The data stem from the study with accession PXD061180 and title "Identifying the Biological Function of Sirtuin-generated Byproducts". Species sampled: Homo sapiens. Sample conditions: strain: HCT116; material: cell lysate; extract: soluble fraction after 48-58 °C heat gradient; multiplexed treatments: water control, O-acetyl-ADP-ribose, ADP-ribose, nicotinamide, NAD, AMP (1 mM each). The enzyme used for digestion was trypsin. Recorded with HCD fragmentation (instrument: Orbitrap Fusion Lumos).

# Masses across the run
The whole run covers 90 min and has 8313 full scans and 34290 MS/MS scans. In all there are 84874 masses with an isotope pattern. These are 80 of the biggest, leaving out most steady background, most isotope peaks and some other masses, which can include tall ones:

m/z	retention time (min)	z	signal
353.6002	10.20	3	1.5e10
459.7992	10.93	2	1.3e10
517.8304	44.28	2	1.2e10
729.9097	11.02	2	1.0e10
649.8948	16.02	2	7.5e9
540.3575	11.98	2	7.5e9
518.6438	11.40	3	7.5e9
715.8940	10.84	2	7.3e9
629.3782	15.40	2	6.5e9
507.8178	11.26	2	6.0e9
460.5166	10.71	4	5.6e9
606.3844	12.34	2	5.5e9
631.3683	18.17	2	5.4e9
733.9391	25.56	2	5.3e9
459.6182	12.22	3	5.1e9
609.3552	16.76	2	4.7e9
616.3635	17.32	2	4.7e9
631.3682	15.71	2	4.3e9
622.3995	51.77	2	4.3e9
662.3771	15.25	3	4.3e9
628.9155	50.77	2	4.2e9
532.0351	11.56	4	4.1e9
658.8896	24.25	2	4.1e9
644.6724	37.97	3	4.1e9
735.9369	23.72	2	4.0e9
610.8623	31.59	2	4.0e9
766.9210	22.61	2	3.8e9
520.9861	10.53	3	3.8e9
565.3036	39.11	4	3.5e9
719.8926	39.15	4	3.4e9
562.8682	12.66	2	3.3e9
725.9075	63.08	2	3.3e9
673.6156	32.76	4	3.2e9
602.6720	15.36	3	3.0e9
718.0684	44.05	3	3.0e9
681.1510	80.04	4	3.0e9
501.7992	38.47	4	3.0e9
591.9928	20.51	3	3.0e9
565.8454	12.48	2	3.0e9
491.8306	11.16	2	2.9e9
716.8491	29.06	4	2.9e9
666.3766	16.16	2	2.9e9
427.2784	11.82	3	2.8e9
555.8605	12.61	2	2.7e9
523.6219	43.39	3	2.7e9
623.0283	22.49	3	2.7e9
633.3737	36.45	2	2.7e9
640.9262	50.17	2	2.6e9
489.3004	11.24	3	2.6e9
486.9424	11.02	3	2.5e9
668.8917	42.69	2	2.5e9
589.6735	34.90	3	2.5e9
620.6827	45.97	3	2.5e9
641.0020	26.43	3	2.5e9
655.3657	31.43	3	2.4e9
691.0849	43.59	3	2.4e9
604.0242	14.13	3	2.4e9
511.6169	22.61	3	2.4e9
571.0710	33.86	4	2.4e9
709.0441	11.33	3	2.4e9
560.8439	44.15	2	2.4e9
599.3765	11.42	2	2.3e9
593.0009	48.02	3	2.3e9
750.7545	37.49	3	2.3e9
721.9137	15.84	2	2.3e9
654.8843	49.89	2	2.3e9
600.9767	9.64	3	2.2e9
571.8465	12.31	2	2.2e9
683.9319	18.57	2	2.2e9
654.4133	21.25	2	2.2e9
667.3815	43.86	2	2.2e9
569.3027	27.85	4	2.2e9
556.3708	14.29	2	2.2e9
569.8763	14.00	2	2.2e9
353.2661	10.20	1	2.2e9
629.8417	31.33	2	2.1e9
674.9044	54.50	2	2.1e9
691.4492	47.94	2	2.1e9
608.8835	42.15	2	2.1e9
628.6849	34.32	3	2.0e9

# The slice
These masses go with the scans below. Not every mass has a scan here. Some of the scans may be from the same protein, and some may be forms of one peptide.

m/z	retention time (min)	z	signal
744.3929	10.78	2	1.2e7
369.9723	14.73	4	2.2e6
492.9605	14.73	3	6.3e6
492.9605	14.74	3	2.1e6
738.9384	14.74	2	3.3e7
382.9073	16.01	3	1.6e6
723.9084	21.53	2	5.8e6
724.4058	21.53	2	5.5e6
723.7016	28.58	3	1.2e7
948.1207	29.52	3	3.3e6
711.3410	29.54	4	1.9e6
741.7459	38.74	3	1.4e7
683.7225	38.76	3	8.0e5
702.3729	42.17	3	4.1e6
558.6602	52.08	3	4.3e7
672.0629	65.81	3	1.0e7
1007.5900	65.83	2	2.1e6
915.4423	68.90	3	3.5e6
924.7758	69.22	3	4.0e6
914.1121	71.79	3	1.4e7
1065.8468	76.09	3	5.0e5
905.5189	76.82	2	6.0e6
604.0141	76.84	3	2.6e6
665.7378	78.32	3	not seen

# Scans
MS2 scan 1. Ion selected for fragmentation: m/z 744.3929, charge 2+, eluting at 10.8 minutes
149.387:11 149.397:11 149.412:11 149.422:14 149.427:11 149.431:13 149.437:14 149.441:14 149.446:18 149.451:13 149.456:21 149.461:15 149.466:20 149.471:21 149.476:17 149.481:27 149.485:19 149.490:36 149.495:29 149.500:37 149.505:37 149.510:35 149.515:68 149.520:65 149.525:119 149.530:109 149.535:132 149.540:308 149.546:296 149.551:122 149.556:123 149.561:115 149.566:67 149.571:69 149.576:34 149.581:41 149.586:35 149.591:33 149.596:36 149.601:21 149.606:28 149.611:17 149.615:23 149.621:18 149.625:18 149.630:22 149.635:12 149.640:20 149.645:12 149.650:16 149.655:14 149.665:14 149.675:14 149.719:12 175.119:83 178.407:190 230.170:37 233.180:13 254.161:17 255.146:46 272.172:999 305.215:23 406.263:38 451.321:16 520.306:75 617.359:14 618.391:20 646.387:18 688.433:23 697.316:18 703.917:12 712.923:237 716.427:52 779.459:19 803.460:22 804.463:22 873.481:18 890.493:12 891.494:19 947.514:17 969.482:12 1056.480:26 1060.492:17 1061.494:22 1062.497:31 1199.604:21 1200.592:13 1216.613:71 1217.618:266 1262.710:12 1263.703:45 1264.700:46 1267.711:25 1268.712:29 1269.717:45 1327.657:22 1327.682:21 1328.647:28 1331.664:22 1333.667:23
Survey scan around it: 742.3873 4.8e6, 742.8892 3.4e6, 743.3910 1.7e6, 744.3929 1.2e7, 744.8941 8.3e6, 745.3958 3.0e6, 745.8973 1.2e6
Identified fragments: y(1) at 175.119; y(2)-H2O at 254.161; y(2)-NH3 at 255.146; y(2) at 272.172; tag ion at 305.215; b(1) at 406.263; b(2) at 520.306; b(3) at 617.359; a(4) at 688.433; b(4) at 716.427; b(5) at 803.460; b(5) iso1 at 804.463; b(6) at 890.493; b(7) at 947.514; b(10) at 1216.613
Peptide call: (tmtpro)-TNPVSSGPGDPR
Assignment confidence: confident
Other contenders: n/a
Source protein: G protein-regulated inducer of neurite outgrowth 1 (GPRIN1, Q7Z2K8)

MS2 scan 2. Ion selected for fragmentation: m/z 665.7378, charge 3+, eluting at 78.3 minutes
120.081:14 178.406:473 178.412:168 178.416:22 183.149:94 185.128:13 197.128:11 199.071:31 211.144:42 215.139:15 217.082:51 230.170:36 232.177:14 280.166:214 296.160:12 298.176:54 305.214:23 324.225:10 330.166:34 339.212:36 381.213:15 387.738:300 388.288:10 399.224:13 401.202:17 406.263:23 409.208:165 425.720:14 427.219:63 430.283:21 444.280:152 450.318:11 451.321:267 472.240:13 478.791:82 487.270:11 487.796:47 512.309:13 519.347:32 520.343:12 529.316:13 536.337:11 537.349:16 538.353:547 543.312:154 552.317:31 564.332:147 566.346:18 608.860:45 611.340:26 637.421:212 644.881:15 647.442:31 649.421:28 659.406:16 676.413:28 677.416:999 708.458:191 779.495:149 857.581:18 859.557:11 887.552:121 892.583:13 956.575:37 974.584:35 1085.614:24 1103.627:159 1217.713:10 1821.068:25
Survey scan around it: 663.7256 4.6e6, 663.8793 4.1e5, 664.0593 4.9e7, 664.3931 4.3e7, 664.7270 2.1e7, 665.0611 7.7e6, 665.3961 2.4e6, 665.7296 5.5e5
Identified fragments: LP-CO internal at 183.149; AL internal at 185.128; SE-H2O internal at 199.071; LP internal at 211.144; SE internal at 217.082; PIS-H2O internal at 280.166; PIS internal at 298.176; tag ion at 305.214; ISE internal at 330.166; SEIA internal at 401.202; b(1) at 406.263; PISE internal at 427.219; y(1) at 451.321; y(2)-H2O at 520.343; a(3) at 536.337; y(2) at 538.353; b(3) at 564.332; PISEIA internal at 611.340; y(3) at 637.421; a(4) at 649.421; b(4)-H2O at 659.406; b(4) at 677.416; y(4) at 708.458; y(5) at 779.495; a(6) at 859.557; b(6) at 887.552; y(6) at 892.583; b(7)-H2O at 956.575; b(7) at 974.584; b(8)-H2O at 1085.614; b(8) at 1103.627
Peptide call: (tmtpro)-TSALPISEIAAVSK(tmtpro)
Assignment confidence: confident
Other contenders: n/a
Source protein: Trifunctional enzyme subunit alpha, mitochondrial (HADHA, P40939)

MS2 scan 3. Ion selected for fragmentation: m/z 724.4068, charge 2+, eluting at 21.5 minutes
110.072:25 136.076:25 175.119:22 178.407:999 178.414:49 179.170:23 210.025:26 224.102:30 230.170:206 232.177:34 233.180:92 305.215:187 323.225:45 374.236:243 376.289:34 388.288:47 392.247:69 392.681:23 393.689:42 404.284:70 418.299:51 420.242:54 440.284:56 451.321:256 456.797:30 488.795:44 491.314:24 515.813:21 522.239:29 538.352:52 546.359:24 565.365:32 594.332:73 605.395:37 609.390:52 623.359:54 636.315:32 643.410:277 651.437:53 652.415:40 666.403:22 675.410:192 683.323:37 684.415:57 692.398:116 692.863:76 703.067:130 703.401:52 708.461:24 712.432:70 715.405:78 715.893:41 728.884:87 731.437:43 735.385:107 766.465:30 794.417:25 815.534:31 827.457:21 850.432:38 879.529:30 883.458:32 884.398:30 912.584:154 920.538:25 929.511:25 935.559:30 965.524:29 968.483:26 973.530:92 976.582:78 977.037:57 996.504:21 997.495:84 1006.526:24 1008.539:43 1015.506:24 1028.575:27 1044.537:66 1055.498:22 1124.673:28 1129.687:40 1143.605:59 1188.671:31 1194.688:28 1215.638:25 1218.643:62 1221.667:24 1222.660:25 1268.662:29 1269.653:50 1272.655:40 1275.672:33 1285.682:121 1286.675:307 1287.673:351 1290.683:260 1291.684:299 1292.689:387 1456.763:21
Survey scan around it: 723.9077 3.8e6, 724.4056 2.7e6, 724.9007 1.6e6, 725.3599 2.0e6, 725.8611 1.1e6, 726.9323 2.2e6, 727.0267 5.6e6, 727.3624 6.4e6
Identified fragments: -
Peptide call: unidentified

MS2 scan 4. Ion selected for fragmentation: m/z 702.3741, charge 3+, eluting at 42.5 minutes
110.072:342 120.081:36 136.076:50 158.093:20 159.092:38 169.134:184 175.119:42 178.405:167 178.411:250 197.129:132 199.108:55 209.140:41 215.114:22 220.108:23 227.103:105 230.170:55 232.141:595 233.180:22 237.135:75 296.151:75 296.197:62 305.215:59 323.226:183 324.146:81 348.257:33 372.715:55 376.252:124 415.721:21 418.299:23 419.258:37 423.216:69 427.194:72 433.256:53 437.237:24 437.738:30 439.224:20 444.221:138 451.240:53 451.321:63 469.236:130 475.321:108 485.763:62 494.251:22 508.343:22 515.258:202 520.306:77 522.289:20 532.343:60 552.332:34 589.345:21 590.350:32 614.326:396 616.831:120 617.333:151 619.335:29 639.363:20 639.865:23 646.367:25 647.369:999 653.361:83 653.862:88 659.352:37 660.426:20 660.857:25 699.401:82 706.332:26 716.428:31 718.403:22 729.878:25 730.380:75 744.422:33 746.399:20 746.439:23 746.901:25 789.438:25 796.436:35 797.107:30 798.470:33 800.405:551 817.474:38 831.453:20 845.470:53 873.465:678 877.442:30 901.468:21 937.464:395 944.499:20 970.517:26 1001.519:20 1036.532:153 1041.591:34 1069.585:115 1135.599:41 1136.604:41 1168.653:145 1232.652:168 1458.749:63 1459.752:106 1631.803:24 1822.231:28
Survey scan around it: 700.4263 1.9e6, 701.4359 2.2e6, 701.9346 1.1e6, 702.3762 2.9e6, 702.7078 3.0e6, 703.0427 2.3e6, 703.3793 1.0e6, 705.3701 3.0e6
Identified fragments: Imm-H at 110.072; y(1)-NH3 at 158.093; Imm-W at 159.092; PV-CO internal at 169.134; y(1) at 175.119; PV internal at 197.129; PE-CO internal at 199.108; VH-CO internal at 209.140; y(2)-NH3 at 215.114; PE internal at 227.103; y(2) at 232.141; VH internal at 237.135; HW-CO internal at 296.151; PVV internal at 296.197; tag ion at 305.215; HW internal at 324.146; a(1) at 348.257; b(1) at 376.252; VHW internal at 423.216; y(4)-NH3 at 427.194; PVVH internal at 433.256; y(4) at 444.221; y(8) 2+ at 469.236; b(2) at 475.321; HWVA internal at 494.251; y(5) at 515.258; PEPVV internal at 522.289; b(3) at 532.343; y(6) at 614.326; y(11) 2+ at 616.831; y(11) 2+ iso1 at 617.333; PVVHW internal at 619.335; b(4) at 647.369; b(10) 2+ at 653.361; b(10) 2+ iso1 at 653.862; PEPVVH internal at 659.352; a(5) at 716.428; PVVHWV internal at 718.403; y(13) 2+ at 729.878; b(5) at 744.422; b(11) 2+ at 746.399; b(11) 2+ iso1 at 746.901; y(7) at 800.405; b(13) 2+ at 831.453; a(6) at 845.470; b(6) at 873.465; y(8) at 937.464; b(7) at 970.517; y(9) at 1036.532; a(8) at 1041.591; b(8) at 1069.585; y(10) at 1135.599; y(10) iso1 at 1136.604; b(9) at 1168.653; y(11) at 1232.652; y(13) at 1458.749; y(13) iso1 at 1459.752
Peptide call: (tmtpro)-AVGDPEPVVHWVAPDGR
Assignment confidence: confident
Other contenders: n/a
Source protein: Leucine-rich repeat and fibronectin type III domain-containing protein 1 (LRFN1, Q9P244)

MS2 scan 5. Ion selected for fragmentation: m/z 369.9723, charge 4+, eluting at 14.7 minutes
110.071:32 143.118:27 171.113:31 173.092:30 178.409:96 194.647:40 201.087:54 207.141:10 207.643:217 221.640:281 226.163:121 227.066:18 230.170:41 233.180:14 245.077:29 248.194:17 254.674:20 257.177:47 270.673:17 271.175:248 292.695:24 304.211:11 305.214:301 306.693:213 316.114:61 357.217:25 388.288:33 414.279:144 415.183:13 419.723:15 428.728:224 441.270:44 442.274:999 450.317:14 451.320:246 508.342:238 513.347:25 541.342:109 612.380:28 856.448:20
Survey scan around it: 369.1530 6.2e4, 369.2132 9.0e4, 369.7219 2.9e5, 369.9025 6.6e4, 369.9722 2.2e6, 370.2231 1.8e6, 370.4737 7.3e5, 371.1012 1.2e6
Identified fragments: Imm-H at 110.071; VA-CO internal at 143.118; VA internal at 171.113; AE-CO internal at 173.092; AE internal at 201.087; b(1) 2+ at 221.640; y(1) 2+ at 226.163; ED-H2O internal at 227.066; ED internal at 245.077; y(2) 2+ at 254.674; b(2) 2+ at 271.175; tag ion at 305.214; b(3) 2+ at 306.693; AED internal at 316.114; a(1) at 414.279; VAED internal at 415.183; b(5)-H2O 2+ at 419.723; b(5) 2+ at 428.728; b(1) at 442.274; y(1) at 451.320; y(2) at 508.342; a(2) at 513.347; b(2) at 541.342; b(3) at 612.380; b(5) at 856.448
Peptide call: (tmtpro)-HVAEDLGK(tmtpro)
Assignment confidence: confident
Other contenders: n/a
Source protein: Trifunctional enzyme subunit alpha, mitochondrial (HADHA, P40939)

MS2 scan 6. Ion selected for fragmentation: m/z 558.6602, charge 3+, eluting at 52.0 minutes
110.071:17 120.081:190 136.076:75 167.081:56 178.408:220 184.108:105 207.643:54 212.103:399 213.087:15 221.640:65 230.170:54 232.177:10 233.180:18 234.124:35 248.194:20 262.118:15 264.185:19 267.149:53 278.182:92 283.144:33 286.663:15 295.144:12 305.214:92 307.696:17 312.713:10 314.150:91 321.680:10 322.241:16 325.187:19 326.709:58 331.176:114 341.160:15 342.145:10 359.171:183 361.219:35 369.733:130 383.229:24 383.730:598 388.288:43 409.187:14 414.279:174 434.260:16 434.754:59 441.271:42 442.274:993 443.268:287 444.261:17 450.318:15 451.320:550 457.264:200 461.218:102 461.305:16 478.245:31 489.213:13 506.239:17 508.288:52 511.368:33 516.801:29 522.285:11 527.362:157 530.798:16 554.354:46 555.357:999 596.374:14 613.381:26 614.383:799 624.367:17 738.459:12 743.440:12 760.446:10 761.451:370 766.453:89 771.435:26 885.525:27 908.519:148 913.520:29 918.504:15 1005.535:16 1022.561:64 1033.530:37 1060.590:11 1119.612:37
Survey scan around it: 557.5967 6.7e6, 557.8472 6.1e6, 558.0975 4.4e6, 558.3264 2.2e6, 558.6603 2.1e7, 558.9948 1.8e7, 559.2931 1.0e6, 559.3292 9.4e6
Identified fragments: Imm-H at 110.071; Imm-F at 120.081; Imm-Y at 136.076; PN-CO internal at 184.108; PN internal at 212.103; b(1) 2+ at 221.640; NF-CO internal at 234.124; NF internal at 262.118; FF-CO internal at 267.149; b(2) 2+ at 278.182; FF internal at 295.144; tag ion at 305.214; y(2) 2+ at 307.696; LPN internal at 325.187; b(3) 2+ at 326.709; PNF internal at 359.171; b(4) 2+ at 383.730; NFF internal at 409.187; a(1) at 414.279; b(1) at 442.274; y(1) at 451.320; b(5) 2+ at 457.264; PNFF internal at 506.239; b(6)-NH3 2+ at 522.285; a(2) at 527.362; b(6) 2+ at 530.798; b(2) at 555.357; y(2)-H2O at 596.374; y(2) at 614.383; a(4) at 738.459; y(3)-H2O at 743.440; y(3) at 761.451; b(4) at 766.453; a(5) at 885.525; y(4) at 908.519; b(5) at 913.520; y(5)-NH3 at 1005.535; y(5) at 1022.561; b(6) at 1060.590; y(6) at 1119.612
Peptide call: (tmtpro)-HLPNFFYK(tmtpro)
Assignment confidence: confident
Other contenders: n/a
Source protein: tRNA (guanine-N(7)-)-methyltransferase (METTL1, Q9UBP6)

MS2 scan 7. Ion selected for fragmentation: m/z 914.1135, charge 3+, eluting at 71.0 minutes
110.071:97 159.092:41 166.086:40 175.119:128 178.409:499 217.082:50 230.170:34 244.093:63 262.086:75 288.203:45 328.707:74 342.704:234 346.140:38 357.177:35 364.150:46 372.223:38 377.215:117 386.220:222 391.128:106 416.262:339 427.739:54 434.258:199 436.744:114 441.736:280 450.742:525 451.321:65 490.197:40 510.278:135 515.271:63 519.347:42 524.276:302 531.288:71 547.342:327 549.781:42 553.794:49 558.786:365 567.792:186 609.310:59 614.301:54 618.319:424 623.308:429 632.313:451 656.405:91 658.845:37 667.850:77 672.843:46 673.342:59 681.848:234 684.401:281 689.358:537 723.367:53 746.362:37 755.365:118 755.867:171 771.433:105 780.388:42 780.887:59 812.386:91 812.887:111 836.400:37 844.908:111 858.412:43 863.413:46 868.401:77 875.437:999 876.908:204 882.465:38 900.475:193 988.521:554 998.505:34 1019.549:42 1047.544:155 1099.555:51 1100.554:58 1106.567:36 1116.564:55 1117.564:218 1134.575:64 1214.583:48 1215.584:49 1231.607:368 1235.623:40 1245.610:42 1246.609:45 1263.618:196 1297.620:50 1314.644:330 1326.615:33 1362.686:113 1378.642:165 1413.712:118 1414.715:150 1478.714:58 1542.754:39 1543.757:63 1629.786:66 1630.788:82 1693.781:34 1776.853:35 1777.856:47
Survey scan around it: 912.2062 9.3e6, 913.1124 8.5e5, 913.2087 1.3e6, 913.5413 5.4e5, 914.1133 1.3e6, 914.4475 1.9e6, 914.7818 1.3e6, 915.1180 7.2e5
Identified fragments: Imm-H at 110.071; Imm-W at 159.092; y(1) at 175.119; SE internal at 217.082; NE internal at 244.093; M(ox)N internal at 262.086; y(2) at 288.203; b(3) 2+ at 342.704; SEF-H2O internal at 346.140; NEI internal at 357.177; SEF internal at 364.150; b(4)-H2O 2+ at 377.215; b(4) 2+ at 386.220; M(ox)NE internal at 391.128; y(3) at 416.262; b(1) at 434.258; b(5)-H2O 2+ at 441.736; b(5) 2+ at 450.742; EVM(ox)N internal at 490.197; b(6)-H2O 2+ at 515.271; a(2) at 519.347; b(6) 2+ at 524.276; y(4) at 531.288; b(2) at 547.342; b(7)-H2O 2+ at 558.786; b(7) 2+ at 567.792; y(5) at 618.319; b(8)-H2O 2+ at 623.308; b(8) 2+ at 632.313; a(3) at 656.405; b(9)-H2O 2+ at 672.843; b(9)-H2O 2+ iso1 at 673.342; b(9) 2+ at 681.848; b(3) at 684.401; y(6) at 689.358; b(10)-H2O 2+ at 746.362; b(10) 2+ at 755.365; b(10) 2+ iso1 at 755.867; b(4) at 771.433; b(11) 2+ at 812.386; b(11) 2+ iso1 at 812.887; y(7)-NH3 at 858.412; b(12)-NH3 2+ at 868.401; y(7) at 875.437; b(12) 2+ at 876.908; b(5)-H2O at 882.465; b(5) at 900.475; y(8) at 988.521; a(6) at 1019.549; b(6) at 1047.544; y(9)-H2O at 1099.555; y(9)-H2O iso1 at 1100.554; b(7)-H2O at 1116.564; y(9) at 1117.564; b(7) at 1134.575; y(10)-NH3 at 1214.583; y(10)-NH3 iso1 at 1215.584; y(10) at 1231.607; a(8) at 1235.623; b(8)-H2O at 1245.610; b(8)-H2O iso1 at 1246.609; b(8) at 1263.618; y(11)-CH4SO at 1314.644; b(9) at 1362.686; y(11) at 1378.642; y(12)-CH4SO at 1413.712; y(12)-CH4SO iso1 at 1414.715; y(13)-CH4SO at 1542.754; y(13)-CH4SO iso1 at 1543.757; y(14)-CH4SO at 1629.786; y(14)-CH4SO iso1 at 1630.788; y(14) at 1693.781; y(15)-CH4SO at 1776.853; y(15)-CH4SO iso1 at 1777.856
Peptide call: (tmtpro)-ELHSEFSEVM(ox)NEIWASDQIR
Assignment confidence: confident
Other contenders: n/a
Source protein: Trifunctional enzyme subunit alpha, mitochondrial (HADHA, P40939)

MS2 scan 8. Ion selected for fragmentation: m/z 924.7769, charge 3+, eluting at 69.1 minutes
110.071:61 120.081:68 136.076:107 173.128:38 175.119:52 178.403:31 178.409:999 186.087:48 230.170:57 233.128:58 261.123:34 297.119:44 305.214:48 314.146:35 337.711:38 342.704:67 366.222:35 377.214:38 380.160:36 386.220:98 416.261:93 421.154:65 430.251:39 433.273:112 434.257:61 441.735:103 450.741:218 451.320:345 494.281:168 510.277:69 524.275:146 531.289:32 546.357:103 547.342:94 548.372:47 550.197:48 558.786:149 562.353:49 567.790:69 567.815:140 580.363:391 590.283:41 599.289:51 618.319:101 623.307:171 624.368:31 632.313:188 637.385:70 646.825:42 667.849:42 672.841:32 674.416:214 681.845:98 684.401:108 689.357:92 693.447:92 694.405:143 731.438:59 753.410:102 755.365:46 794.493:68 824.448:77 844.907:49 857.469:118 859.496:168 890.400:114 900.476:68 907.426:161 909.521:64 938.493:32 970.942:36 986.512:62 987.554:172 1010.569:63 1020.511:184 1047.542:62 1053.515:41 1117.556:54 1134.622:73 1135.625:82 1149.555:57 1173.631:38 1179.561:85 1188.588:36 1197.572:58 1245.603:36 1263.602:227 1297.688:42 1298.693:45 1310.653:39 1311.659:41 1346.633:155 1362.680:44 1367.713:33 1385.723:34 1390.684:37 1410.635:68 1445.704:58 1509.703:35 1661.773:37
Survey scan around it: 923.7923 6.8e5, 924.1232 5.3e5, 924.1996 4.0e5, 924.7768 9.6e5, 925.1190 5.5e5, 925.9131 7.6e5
Relative to scan 7, this peptide measures about 31.99 Da heavier. Recurring here: scan 7's b(9), b(9) 2+, b(10) 2+, y(1), y(3), y(4), y(5) and y(6). Shifted by that mass: scan 7's y(7) to 907.426, y(8) to 1020.511, y(9) to 1149.555, y(11) to 1410.635.
Identified fragments: Imm-H at 110.071; Imm-F at 120.081; y(1) at 175.119; tag ion at 305.214; b(3) 2+ at 342.704; b(4)-H2O 2+ at 377.214; b(4) 2+ at 386.220; y(3) at 416.261; b(1) at 434.257; b(5)-H2O 2+ at 441.735; b(5) 2+ at 450.741; b(6) 2+ at 524.275; y(4) at 531.289; b(2) at 547.342; b(7)-H2O 2+ at 558.786; b(7) 2+ at 567.790; y(5) at 618.319; b(8)-H2O 2+ at 623.307; b(8) 2+ at 632.313; b(9)-H2O 2+ at 672.841; b(9) 2+ at 681.845; b(3) at 684.401; y(6) at 689.357; b(10) 2+ at 755.365; y(7)-NH3 at 890.400; b(5) at 900.476; y(7) at 907.426; y(8) at 1020.511; b(6) at 1047.542; y(9) at 1149.555; b(8)-H2O at 1245.603; y(11)-CH4SO at 1346.633; b(9) at 1362.680; y(11) at 1410.635; y(12)-CH4SO at 1445.704; y(14)-CH4SO at 1661.773
Peptide call: (tmtpro)-ELHSEFSEVM(ox)NEIW(diox)ASDQIR
Assignment confidence: fairly confident
Other contenders: n/a
Source protein: Trifunctional enzyme subunit alpha, mitochondrial (HADHA, P40939)

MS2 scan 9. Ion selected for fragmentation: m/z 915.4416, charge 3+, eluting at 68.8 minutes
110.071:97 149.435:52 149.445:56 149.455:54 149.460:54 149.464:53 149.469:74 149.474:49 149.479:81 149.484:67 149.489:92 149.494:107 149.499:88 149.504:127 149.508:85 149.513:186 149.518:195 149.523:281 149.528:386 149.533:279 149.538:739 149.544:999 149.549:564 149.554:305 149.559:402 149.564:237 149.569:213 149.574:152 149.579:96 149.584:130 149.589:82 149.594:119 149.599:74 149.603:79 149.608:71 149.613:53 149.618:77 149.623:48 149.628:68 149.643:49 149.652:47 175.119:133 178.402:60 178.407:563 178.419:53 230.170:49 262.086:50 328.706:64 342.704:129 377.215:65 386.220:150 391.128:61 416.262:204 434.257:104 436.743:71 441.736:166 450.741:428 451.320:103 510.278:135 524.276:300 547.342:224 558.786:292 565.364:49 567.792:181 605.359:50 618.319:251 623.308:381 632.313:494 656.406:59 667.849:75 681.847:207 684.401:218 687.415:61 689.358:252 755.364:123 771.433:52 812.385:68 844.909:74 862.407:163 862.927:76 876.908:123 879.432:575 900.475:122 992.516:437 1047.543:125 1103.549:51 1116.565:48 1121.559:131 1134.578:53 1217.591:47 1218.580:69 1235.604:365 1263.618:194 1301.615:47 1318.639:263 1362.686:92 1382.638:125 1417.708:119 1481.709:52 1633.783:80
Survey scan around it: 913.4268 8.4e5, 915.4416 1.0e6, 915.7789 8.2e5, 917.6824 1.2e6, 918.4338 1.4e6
Against scan 7, the neutral mass is about 3.98 Da heavier. The peaks in common include scan 7's b(9) 2+, b(10) 2+, b(11) 2+, b(12) 2+, y(1), y(3), y(5) and y(6). Shifted by that mass: that scan's y(7) to 879.432, y(8) to 992.516, y(9) to 1121.559, y(10) to 1235.604, y(11) to 1382.638.
Identified fragments: Imm-H at 110.071; y(1) at 175.119; M(ox)N internal at 262.086; b(3) 2+ at 342.704; b(4)-H2O 2+ at 377.215; b(4) 2+ at 386.220; M(ox)NE internal at 391.128; y(3) at 416.262; b(1) at 434.257; b(5)-H2O 2+ at 441.736; b(5) 2+ at 450.741; b(6) 2+ at 524.276; b(2) at 547.342; b(7)-H2O 2+ at 558.786; b(7) 2+ at 567.792; y(5) at 618.319; b(8)-H2O 2+ at 623.308; b(8) 2+ at 632.313; a(3) at 656.406; b(9) 2+ at 681.847; b(3) at 684.401; y(6) at 689.358; b(10) 2+ at 755.364; b(4) at 771.433; b(11) 2+ at 812.385; y(7)-NH3 at 862.407; b(12) 2+ at 876.908; y(7) at 879.432; b(5) at 900.475; y(8) at 992.516; b(6) at 1047.543; y(9)-H2O at 1103.549; b(7)-H2O at 1116.565; y(9) at 1121.559; b(7) at 1134.578; y(10)-H2O at 1217.591; y(10)-NH3 at 1218.580; y(10) at 1235.604; b(8) at 1263.618; y(11)-CH4SO at 1318.639; b(9) at 1362.686; y(11) at 1382.638; y(12)-CH4SO at 1417.708; y(12) at 1481.709; y(14)-CH4SO at 1633.783
Peptide call: (tmtpro)-ELHSEFSEVM(ox)NEIW(kyn)ASDQIR
Assignment confidence: fairly confident
Other contenders: n/a
Source protein: Trifunctional enzyme subunit alpha, mitochondrial (HADHA, P40939)

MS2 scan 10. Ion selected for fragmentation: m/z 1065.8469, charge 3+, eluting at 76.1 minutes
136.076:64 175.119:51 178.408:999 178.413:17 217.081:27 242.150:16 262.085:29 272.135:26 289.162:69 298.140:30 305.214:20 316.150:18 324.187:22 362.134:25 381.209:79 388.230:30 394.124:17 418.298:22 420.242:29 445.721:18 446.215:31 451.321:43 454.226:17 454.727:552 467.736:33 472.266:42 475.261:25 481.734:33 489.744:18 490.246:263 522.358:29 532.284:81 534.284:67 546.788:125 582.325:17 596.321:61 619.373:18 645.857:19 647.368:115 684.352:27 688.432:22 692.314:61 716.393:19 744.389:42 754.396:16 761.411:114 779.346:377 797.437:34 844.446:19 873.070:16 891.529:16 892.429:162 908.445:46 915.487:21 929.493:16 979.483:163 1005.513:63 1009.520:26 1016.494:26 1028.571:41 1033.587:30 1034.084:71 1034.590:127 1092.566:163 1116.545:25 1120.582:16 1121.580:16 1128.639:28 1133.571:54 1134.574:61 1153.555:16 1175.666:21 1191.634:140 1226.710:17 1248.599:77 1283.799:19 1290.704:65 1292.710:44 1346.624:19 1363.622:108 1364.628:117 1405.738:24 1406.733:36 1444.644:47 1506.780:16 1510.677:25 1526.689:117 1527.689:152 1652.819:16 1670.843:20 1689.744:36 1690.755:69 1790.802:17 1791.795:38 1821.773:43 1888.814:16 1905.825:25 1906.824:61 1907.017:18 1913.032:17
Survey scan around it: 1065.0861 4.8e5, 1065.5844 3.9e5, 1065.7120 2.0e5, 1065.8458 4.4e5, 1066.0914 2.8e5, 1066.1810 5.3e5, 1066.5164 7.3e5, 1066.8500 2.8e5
Identified fragments: Imm-Y at 136.076; y(1) at 175.119; y(2)-NH3 at 272.135; y(2) at 289.162; VDT-H2O internal at 298.140; tag ion at 305.214; VDT internal at 316.150; y(3) at 388.230; YDD internal at 394.124; b(1) at 420.242; y(4) at 475.261; y(5) at 532.284; b(2) at 534.284; a(3) at 619.373; b(3) at 647.368; y(6) at 692.314; b(4)-NH3 at 744.389; b(4) at 761.411; y(7) at 779.346; b(5)-CH4SO at 844.446; y(8) at 892.429; b(5) at 908.445; b(6)-CH4SO at 915.487; b(6) at 979.483; y(9) at 1005.513; b(7)-CH4SO at 1028.571; b(7) at 1092.566; y(10)-NH3 at 1116.545; y(10) at 1133.571; y(10) iso1 at 1134.574; b(8) at 1191.634; b(9)-CH4SO at 1226.710; y(11) at 1248.599; b(9) at 1290.704; y(12) at 1363.622; y(12) iso1 at 1364.628; b(10) at 1405.738; b(10) iso1 at 1406.733; b(11) at 1506.780; y(13) at 1526.689; y(13) iso1 at 1527.689; b(12)-NH3 at 1652.819; y(14) at 1689.744; y(14) iso1 at 1690.755; y(15) at 1790.802; y(16)-NH3 at 1888.814; y(16) at 1905.825
Peptide call: (tmtpro)-DNINM(ox)ALVVDTYYDDQLISC(cam)GSVNR
Assignment confidence: confident
Other contenders: n/a
Source protein: Hepatocyte growth factor receptor (MET, P08581)

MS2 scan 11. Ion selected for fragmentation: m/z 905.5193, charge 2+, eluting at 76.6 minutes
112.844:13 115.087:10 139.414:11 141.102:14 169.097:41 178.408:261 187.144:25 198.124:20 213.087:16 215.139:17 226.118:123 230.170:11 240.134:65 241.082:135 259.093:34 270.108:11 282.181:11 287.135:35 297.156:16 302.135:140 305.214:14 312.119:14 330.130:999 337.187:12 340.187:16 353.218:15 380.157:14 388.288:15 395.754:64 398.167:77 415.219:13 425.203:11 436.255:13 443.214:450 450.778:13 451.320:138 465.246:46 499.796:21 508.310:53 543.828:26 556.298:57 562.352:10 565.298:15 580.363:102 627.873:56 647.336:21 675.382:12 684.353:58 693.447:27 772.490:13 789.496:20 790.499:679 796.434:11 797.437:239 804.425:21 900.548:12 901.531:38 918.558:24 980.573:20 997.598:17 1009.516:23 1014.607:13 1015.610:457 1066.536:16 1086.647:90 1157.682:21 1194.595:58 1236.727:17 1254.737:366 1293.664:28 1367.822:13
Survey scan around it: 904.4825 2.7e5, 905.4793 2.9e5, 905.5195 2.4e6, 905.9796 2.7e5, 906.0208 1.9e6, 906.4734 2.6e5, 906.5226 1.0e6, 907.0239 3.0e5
Identified fragments: PA-CO internal at 141.102; PA internal at 169.097; PQ-CO internal at 198.124; PQ internal at 226.118; PAA internal at 240.134; b(2)-H2O at 241.082; b(2) at 259.093; LPA internal at 282.181; APQ internal at 297.156; a(3) at 302.135; tag ion at 305.214; b(3)-H2O at 312.119; b(3) at 330.130; PAAP internal at 337.187; PLE internal at 340.187; LPAA internal at 353.218; a(4) at 415.219; b(4)-H2O at 425.203; PQPL internal at 436.255; b(4) at 443.214; y(1) at 451.320; PAAPQ internal at 465.246; y(7) 2+ at 543.828; b(5) at 556.298; y(2)-H2O at 562.352; PQPLE internal at 565.298; y(2) at 580.363; y(9) 2+ at 627.873; y(3) at 693.447; y(4)-H2O at 772.490; y(4) at 790.499; y(5)-H2O at 900.548; y(5)-NH3 at 901.531; y(5) at 918.558; y(6)-H2O at 997.598; y(6) at 1015.610; y(7) at 1086.647; y(8) at 1157.682; y(9)-H2O at 1236.727; y(9) at 1254.737; y(10) at 1367.822
Peptide call: (ac)-TDALLPAAPQPLEK(tmtpro)
Assignment confidence: confident
Other contenders: n/a
Source protein: Rhophilin-2 (RHPN2, Q8IUC4)

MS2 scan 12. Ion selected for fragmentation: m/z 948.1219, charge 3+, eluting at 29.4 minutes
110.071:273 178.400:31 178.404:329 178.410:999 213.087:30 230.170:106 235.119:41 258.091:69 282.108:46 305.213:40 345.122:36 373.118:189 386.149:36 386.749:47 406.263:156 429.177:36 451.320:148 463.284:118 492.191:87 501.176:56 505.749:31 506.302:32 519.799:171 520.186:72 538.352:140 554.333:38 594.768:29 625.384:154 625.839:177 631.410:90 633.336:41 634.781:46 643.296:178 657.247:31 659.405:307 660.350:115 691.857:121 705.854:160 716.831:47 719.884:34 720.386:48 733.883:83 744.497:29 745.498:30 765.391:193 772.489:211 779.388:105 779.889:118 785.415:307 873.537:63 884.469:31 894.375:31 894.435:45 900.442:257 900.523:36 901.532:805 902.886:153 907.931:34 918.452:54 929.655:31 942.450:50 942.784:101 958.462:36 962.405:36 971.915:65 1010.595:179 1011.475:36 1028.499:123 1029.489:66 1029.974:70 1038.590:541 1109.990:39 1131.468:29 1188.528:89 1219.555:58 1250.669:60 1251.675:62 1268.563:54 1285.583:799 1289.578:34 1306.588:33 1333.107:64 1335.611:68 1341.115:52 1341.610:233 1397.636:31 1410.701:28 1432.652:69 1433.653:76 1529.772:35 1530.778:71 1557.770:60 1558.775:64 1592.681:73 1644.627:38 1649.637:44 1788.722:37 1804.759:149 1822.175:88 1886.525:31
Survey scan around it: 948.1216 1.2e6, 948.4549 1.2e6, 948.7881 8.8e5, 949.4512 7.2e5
Identified fragments: Imm-H at 110.071; PD internal at 213.087; HP internal at 235.119; PC(cam) internal at 258.091; tag ion at 305.213; PDC(cam) internal at 373.118; PC(cam)Q internal at 386.149; b(1) at 406.263; y(1) at 451.320; b(2) at 463.284; PC(cam)QD internal at 501.176; y(6)-H2O 2+ at 505.749; b(7) 2+ at 519.799; PDC(cam)F internal at 520.186; y(2) at 538.352; y(7) 2+ at 594.768; y(3) at 625.384; b(9) 2+ at 625.839; a(4) at 631.410; y(8)-NH3 2+ at 634.781; y(8) 2+ at 643.296; b(4) at 659.405; b(10) 2+ at 705.854; y(9) 2+ at 716.831; a(5) at 744.497; b(5) at 772.489; b(11) 2+ at 779.388; b(11) 2+ iso1 at 779.889; y(4) at 785.415; a(6) at 873.537; y(12)-NH3 2+ at 894.375; y(5) at 900.442; b(6) at 901.532; y(12) 2+ at 902.886; b(13) 2+ at 907.931; precursor-NH3 3+ at 942.450; precursor-NH3 3+ iso1 at 942.784; y(13)-H2O 2+ at 962.405; a(7) at 1010.595; y(6)-NH3 at 1011.475; y(6) at 1028.499; b(7) at 1038.590; y(7) at 1188.528; b(9) at 1250.669; b(9) iso1 at 1251.675; y(8)-NH3 at 1268.563; y(8) at 1285.583; b(10) at 1410.701; y(9) at 1432.652; y(9) iso1 at 1433.653; a(11) at 1529.772; b(11) at 1557.770; b(11) iso1 at 1558.775; y(10) at 1592.681; y(12) at 1804.759
Peptide call: (tmtpro)-TGPVLEHPDC(cam)FPC(cam)QDC(cam)SSK(tmtpro)
Assignment confidence: confident
Other contenders: n/a
Source protein: Hepatocyte growth factor receptor (MET, P08581)

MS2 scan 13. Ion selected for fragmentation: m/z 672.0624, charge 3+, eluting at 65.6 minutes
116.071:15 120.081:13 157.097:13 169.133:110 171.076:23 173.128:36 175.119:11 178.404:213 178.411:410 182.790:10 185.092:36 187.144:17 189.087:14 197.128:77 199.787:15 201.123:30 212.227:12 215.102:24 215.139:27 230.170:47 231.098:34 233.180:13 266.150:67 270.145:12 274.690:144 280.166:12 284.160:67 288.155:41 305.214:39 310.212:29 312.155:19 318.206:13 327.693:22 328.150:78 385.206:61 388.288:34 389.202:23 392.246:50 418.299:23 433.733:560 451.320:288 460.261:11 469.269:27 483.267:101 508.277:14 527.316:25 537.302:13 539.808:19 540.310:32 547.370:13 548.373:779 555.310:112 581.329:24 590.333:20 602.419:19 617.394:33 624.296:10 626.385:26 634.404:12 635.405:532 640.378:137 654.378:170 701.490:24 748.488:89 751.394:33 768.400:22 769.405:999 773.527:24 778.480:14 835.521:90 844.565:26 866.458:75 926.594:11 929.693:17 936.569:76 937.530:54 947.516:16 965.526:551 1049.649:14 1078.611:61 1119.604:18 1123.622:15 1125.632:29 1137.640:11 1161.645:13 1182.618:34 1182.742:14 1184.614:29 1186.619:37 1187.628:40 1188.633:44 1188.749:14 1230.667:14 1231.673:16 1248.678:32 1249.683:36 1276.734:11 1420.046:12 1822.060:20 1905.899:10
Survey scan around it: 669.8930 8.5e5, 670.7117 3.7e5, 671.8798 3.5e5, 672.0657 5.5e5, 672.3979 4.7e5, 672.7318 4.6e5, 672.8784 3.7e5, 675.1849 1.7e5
Identified fragments: SP-CO internal at 157.097; PV-CO internal at 169.133; TS-H2O internal at 171.076; SI-CO internal at 173.128; SP internal at 185.092; IT-CO internal at 187.144; TS internal at 189.087; PV internal at 197.128; SI internal at 201.123; VD internal at 215.102; IT internal at 215.139; SIS-H2O internal at 270.145; y(2) 2+ at 274.690; SIS internal at 288.155; tag ion at 305.214; PVI internal at 310.212; VDP internal at 312.155; y(3) 2+ at 318.206; SISP internal at 385.206; TSIS internal at 389.202; b(1) at 392.246; y(1) at 451.320; a(2) at 527.316; b(2)-H2O at 537.302; y(2) at 548.373; b(2) at 555.310; y(3)-H2O at 617.394; a(3) at 626.385; y(3) at 635.405; b(3) at 654.378; y(4) at 748.488; b(4)-H2O at 751.394; b(4) at 769.405; y(5) at 835.521; b(5) at 866.458; y(6) at 936.569; a(6) at 937.530; b(6)-H2O at 947.516; b(6) at 965.526; y(7) at 1049.649; b(7) at 1078.611; b(8)-H2O at 1161.645; b(9)-H2O at 1248.678; b(9)-H2O iso1 at 1249.683
Peptide call: (tmtpro)-SYVDPVITSISPK(tmtpro)
Assignment confidence: confident
Other contenders: n/a
Source protein: Hepatocyte growth factor receptor (MET, P08581)

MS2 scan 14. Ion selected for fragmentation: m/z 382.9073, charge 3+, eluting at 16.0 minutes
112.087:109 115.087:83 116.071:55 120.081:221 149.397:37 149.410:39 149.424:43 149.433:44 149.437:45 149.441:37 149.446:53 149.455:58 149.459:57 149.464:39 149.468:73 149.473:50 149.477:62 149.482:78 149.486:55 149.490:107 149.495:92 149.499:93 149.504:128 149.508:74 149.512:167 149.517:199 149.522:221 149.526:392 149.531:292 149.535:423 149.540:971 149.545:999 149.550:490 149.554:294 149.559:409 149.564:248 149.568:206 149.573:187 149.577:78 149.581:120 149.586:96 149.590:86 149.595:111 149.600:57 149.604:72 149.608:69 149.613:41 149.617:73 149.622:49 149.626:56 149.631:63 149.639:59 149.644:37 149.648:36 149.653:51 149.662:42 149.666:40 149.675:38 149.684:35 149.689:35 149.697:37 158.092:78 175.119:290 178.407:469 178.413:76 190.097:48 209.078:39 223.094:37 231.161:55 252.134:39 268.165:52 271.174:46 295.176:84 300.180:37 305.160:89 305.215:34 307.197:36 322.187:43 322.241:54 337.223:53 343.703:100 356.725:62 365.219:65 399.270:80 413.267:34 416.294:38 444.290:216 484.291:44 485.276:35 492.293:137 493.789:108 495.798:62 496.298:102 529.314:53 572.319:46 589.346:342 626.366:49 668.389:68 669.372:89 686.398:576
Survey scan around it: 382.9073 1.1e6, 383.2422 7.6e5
Identified fragments: Imm-R-NH3 at 112.087; Imm-F at 120.081; y(1)-NH3 at 158.092; y(1) at 175.119; b(1) 2+ at 231.161; b(2)-NH3 2+ at 271.174; y(5) 2+ at 295.176; y(2)-NH3 at 305.160; tag ion at 305.215; y(2) at 322.187; y(6) 2+ at 343.703; b(4) 2+ at 356.725; b(5) 2+ at 413.267; y(4) at 492.293; y(5)-NH3 at 572.319; y(5) at 589.346; y(6)-NH3 at 669.372; y(6) at 686.398
Peptide call: (tmtpro)-RPPGLFR
Assignment confidence: confident
Other contenders: n/a
Source protein: G protein-regulated inducer of neurite outgrowth 1 (GPRIN1, Q7Z2K8)

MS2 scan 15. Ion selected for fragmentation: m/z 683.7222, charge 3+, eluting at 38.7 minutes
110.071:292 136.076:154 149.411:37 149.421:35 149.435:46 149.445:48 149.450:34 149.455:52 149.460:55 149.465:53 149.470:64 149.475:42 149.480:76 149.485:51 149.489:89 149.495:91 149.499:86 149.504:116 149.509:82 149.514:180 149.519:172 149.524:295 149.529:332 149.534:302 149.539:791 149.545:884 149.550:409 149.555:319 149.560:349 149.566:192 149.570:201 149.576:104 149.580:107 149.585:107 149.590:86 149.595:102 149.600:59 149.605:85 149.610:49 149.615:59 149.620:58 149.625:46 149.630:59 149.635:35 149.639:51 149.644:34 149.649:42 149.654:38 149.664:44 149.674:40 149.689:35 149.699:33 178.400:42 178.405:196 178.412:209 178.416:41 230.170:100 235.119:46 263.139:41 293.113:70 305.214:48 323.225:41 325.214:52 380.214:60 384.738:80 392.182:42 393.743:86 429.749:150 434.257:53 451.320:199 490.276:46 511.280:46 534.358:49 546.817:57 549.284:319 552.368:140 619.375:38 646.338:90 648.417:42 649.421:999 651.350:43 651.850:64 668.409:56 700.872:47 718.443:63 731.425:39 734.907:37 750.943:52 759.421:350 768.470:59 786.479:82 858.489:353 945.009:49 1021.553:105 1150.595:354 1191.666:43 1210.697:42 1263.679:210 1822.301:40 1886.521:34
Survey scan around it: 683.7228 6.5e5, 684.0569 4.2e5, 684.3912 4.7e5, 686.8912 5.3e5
Identified fragments: Imm-H at 110.071; Imm-Y at 136.076; tag ion at 305.214; y(3) 2+ at 325.214; y(4)-H2O 2+ at 384.738; VYE internal at 392.182; y(4) 2+ at 393.743; b(1) at 434.257; y(1) at 451.320; y(2)-H2O at 534.358; b(2) at 549.284; y(2) at 552.368; b(3) at 646.338; y(3) at 649.421; b(9) 2+ at 700.872; a(4) at 731.425; y(10) 2+ at 750.943; b(4) at 759.421; y(4)-H2O at 768.470; y(4) at 786.479; b(5) at 858.489; b(6) at 1021.553; b(7) at 1150.595; y(7) at 1191.666; b(8) at 1263.679
Peptide call: (tmtpro)-EDPIVYEIHPTK(tmtpro)
Assignment confidence: confident
Other contenders: n/a
Source protein: Hepatocyte growth factor receptor (MET, P08581)

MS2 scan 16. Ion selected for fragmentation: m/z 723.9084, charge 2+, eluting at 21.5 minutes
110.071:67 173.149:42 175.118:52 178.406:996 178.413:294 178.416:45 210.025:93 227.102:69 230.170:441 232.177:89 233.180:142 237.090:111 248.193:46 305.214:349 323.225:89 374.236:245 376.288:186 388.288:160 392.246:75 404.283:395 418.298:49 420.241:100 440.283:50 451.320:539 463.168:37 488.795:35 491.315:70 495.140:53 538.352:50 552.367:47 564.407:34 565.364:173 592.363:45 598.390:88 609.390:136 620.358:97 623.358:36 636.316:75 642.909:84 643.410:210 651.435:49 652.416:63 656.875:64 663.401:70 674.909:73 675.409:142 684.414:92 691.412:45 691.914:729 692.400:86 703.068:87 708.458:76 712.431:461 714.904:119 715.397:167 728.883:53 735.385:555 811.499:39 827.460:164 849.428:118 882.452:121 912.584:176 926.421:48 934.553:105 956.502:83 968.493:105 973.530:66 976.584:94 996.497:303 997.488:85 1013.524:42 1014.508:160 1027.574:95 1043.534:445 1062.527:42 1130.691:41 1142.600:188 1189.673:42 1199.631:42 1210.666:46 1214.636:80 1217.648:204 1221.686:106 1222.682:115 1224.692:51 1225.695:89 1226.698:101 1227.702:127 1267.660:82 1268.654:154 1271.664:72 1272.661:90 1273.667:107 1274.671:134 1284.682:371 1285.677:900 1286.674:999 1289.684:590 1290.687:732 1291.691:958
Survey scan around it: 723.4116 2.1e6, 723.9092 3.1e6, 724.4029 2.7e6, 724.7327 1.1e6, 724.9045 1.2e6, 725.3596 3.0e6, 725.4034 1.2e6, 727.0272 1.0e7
Identified fragments: tag ion at 305.214; a(1) at 392.246; b(1) at 420.241; y(1) at 451.320; y(2) at 598.390; b(3) at 636.316; y(3) at 712.431; precursor-H2O 2+ at 714.904; precursor-NH3 2+ at 715.397; b(4) at 735.385; y(4) at 811.499; b(5) at 849.428; b(6) at 996.497; y(6) at 1027.574
Peptide call: (tmtpro)-DSEVNFK(tmtpro)
Assignment confidence: confident
Other contenders: n/a
Source protein: MARVEL domain-containing protein 2 (MARVELD2, Q8N4S9)

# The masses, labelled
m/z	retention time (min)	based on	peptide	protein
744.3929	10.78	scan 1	(tmtpro)-TNPVSSGPGDPR	GPRIN1
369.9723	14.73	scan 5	(tmtpro)-HVAEDLGK(tmtpro)	HADHA
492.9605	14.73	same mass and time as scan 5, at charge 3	(tmtpro)-HVAEDLGK(tmtpro)	HADHA
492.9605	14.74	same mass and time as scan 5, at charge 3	(tmtpro)-HVAEDLGK(tmtpro)	HADHA
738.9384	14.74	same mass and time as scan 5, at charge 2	(tmtpro)-HVAEDLGK(tmtpro)	HADHA
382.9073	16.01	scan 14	(tmtpro)-RPPGLFR	GPRIN1
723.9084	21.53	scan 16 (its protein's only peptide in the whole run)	(tmtpro)-DSEVNFK(tmtpro)	MARVELD2 (rests on one peptide)
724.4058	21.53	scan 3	unknown	-
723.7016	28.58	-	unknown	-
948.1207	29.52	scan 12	(tmtpro)-TGPVLEHPDC(cam)FPC(cam)QDC(cam)SSK(tmtpro)	MET
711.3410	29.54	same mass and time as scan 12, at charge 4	(tmtpro)-TGPVLEHPDC(cam)FPC(cam)QDC(cam)SSK(tmtpro)	MET
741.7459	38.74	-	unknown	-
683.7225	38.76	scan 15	(tmtpro)-EDPIVYEIHPTK(tmtpro)	MET
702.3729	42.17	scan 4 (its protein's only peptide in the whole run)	(tmtpro)-AVGDPEPVVHWVAPDGR	LRFN1 (rests on one peptide)
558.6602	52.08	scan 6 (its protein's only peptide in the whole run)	(tmtpro)-HLPNFFYK(tmtpro)	METTL1 (rests on one peptide)
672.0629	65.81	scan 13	(tmtpro)-SYVDPVITSISPK(tmtpro)	MET
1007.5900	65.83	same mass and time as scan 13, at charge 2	(tmtpro)-SYVDPVITSISPK(tmtpro)	MET
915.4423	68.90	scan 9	(tmtpro)-ELHSEFSEVM(ox)NEIW(kyn)ASDQIR	HADHA
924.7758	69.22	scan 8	(tmtpro)-ELHSEFSEVM(ox)NEIW(diox)ASDQIR	HADHA
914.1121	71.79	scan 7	(tmtpro)-ELHSEFSEVM(ox)NEIWASDQIR	HADHA
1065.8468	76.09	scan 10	(tmtpro)-DNINM(ox)ALVVDTYYDDQLISC(cam)GSVNR	MET
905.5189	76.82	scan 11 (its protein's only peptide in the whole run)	(ac)-TDALLPAAPQPLEK(tmtpro)	RHPN2 (rests on one peptide)
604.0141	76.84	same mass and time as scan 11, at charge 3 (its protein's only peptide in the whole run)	(ac)-TDALLPAAPQPLEK(tmtpro)	RHPN2 (rests on one peptide)
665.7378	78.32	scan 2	(tmtpro)-TSALPISEIAAVSK(tmtpro)	HADHA

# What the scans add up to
- Scans 1 and 14: 2 peptides of G protein-regulated inducer of neurite outgrowth 1 (GPRIN1, Q7Z2K8). These scans cover residues 487-498 and 982-988 of its 1008 residues.
- Scans 2, 5, 7, 8 and 9: 3 peptides of Trifunctional enzyme subunit alpha, mitochondrial (HADHA, P40939). These scans cover residues 67-86, 476-489 and 598-605 of its 763 residues.
- Scans 10, 12, 13 and 15: 4 peptides of Hepatocyte growth factor receptor (MET, P08581). These scans cover residues 86-104, 114-138, 653-665 and 740-751 of its 1390 residues.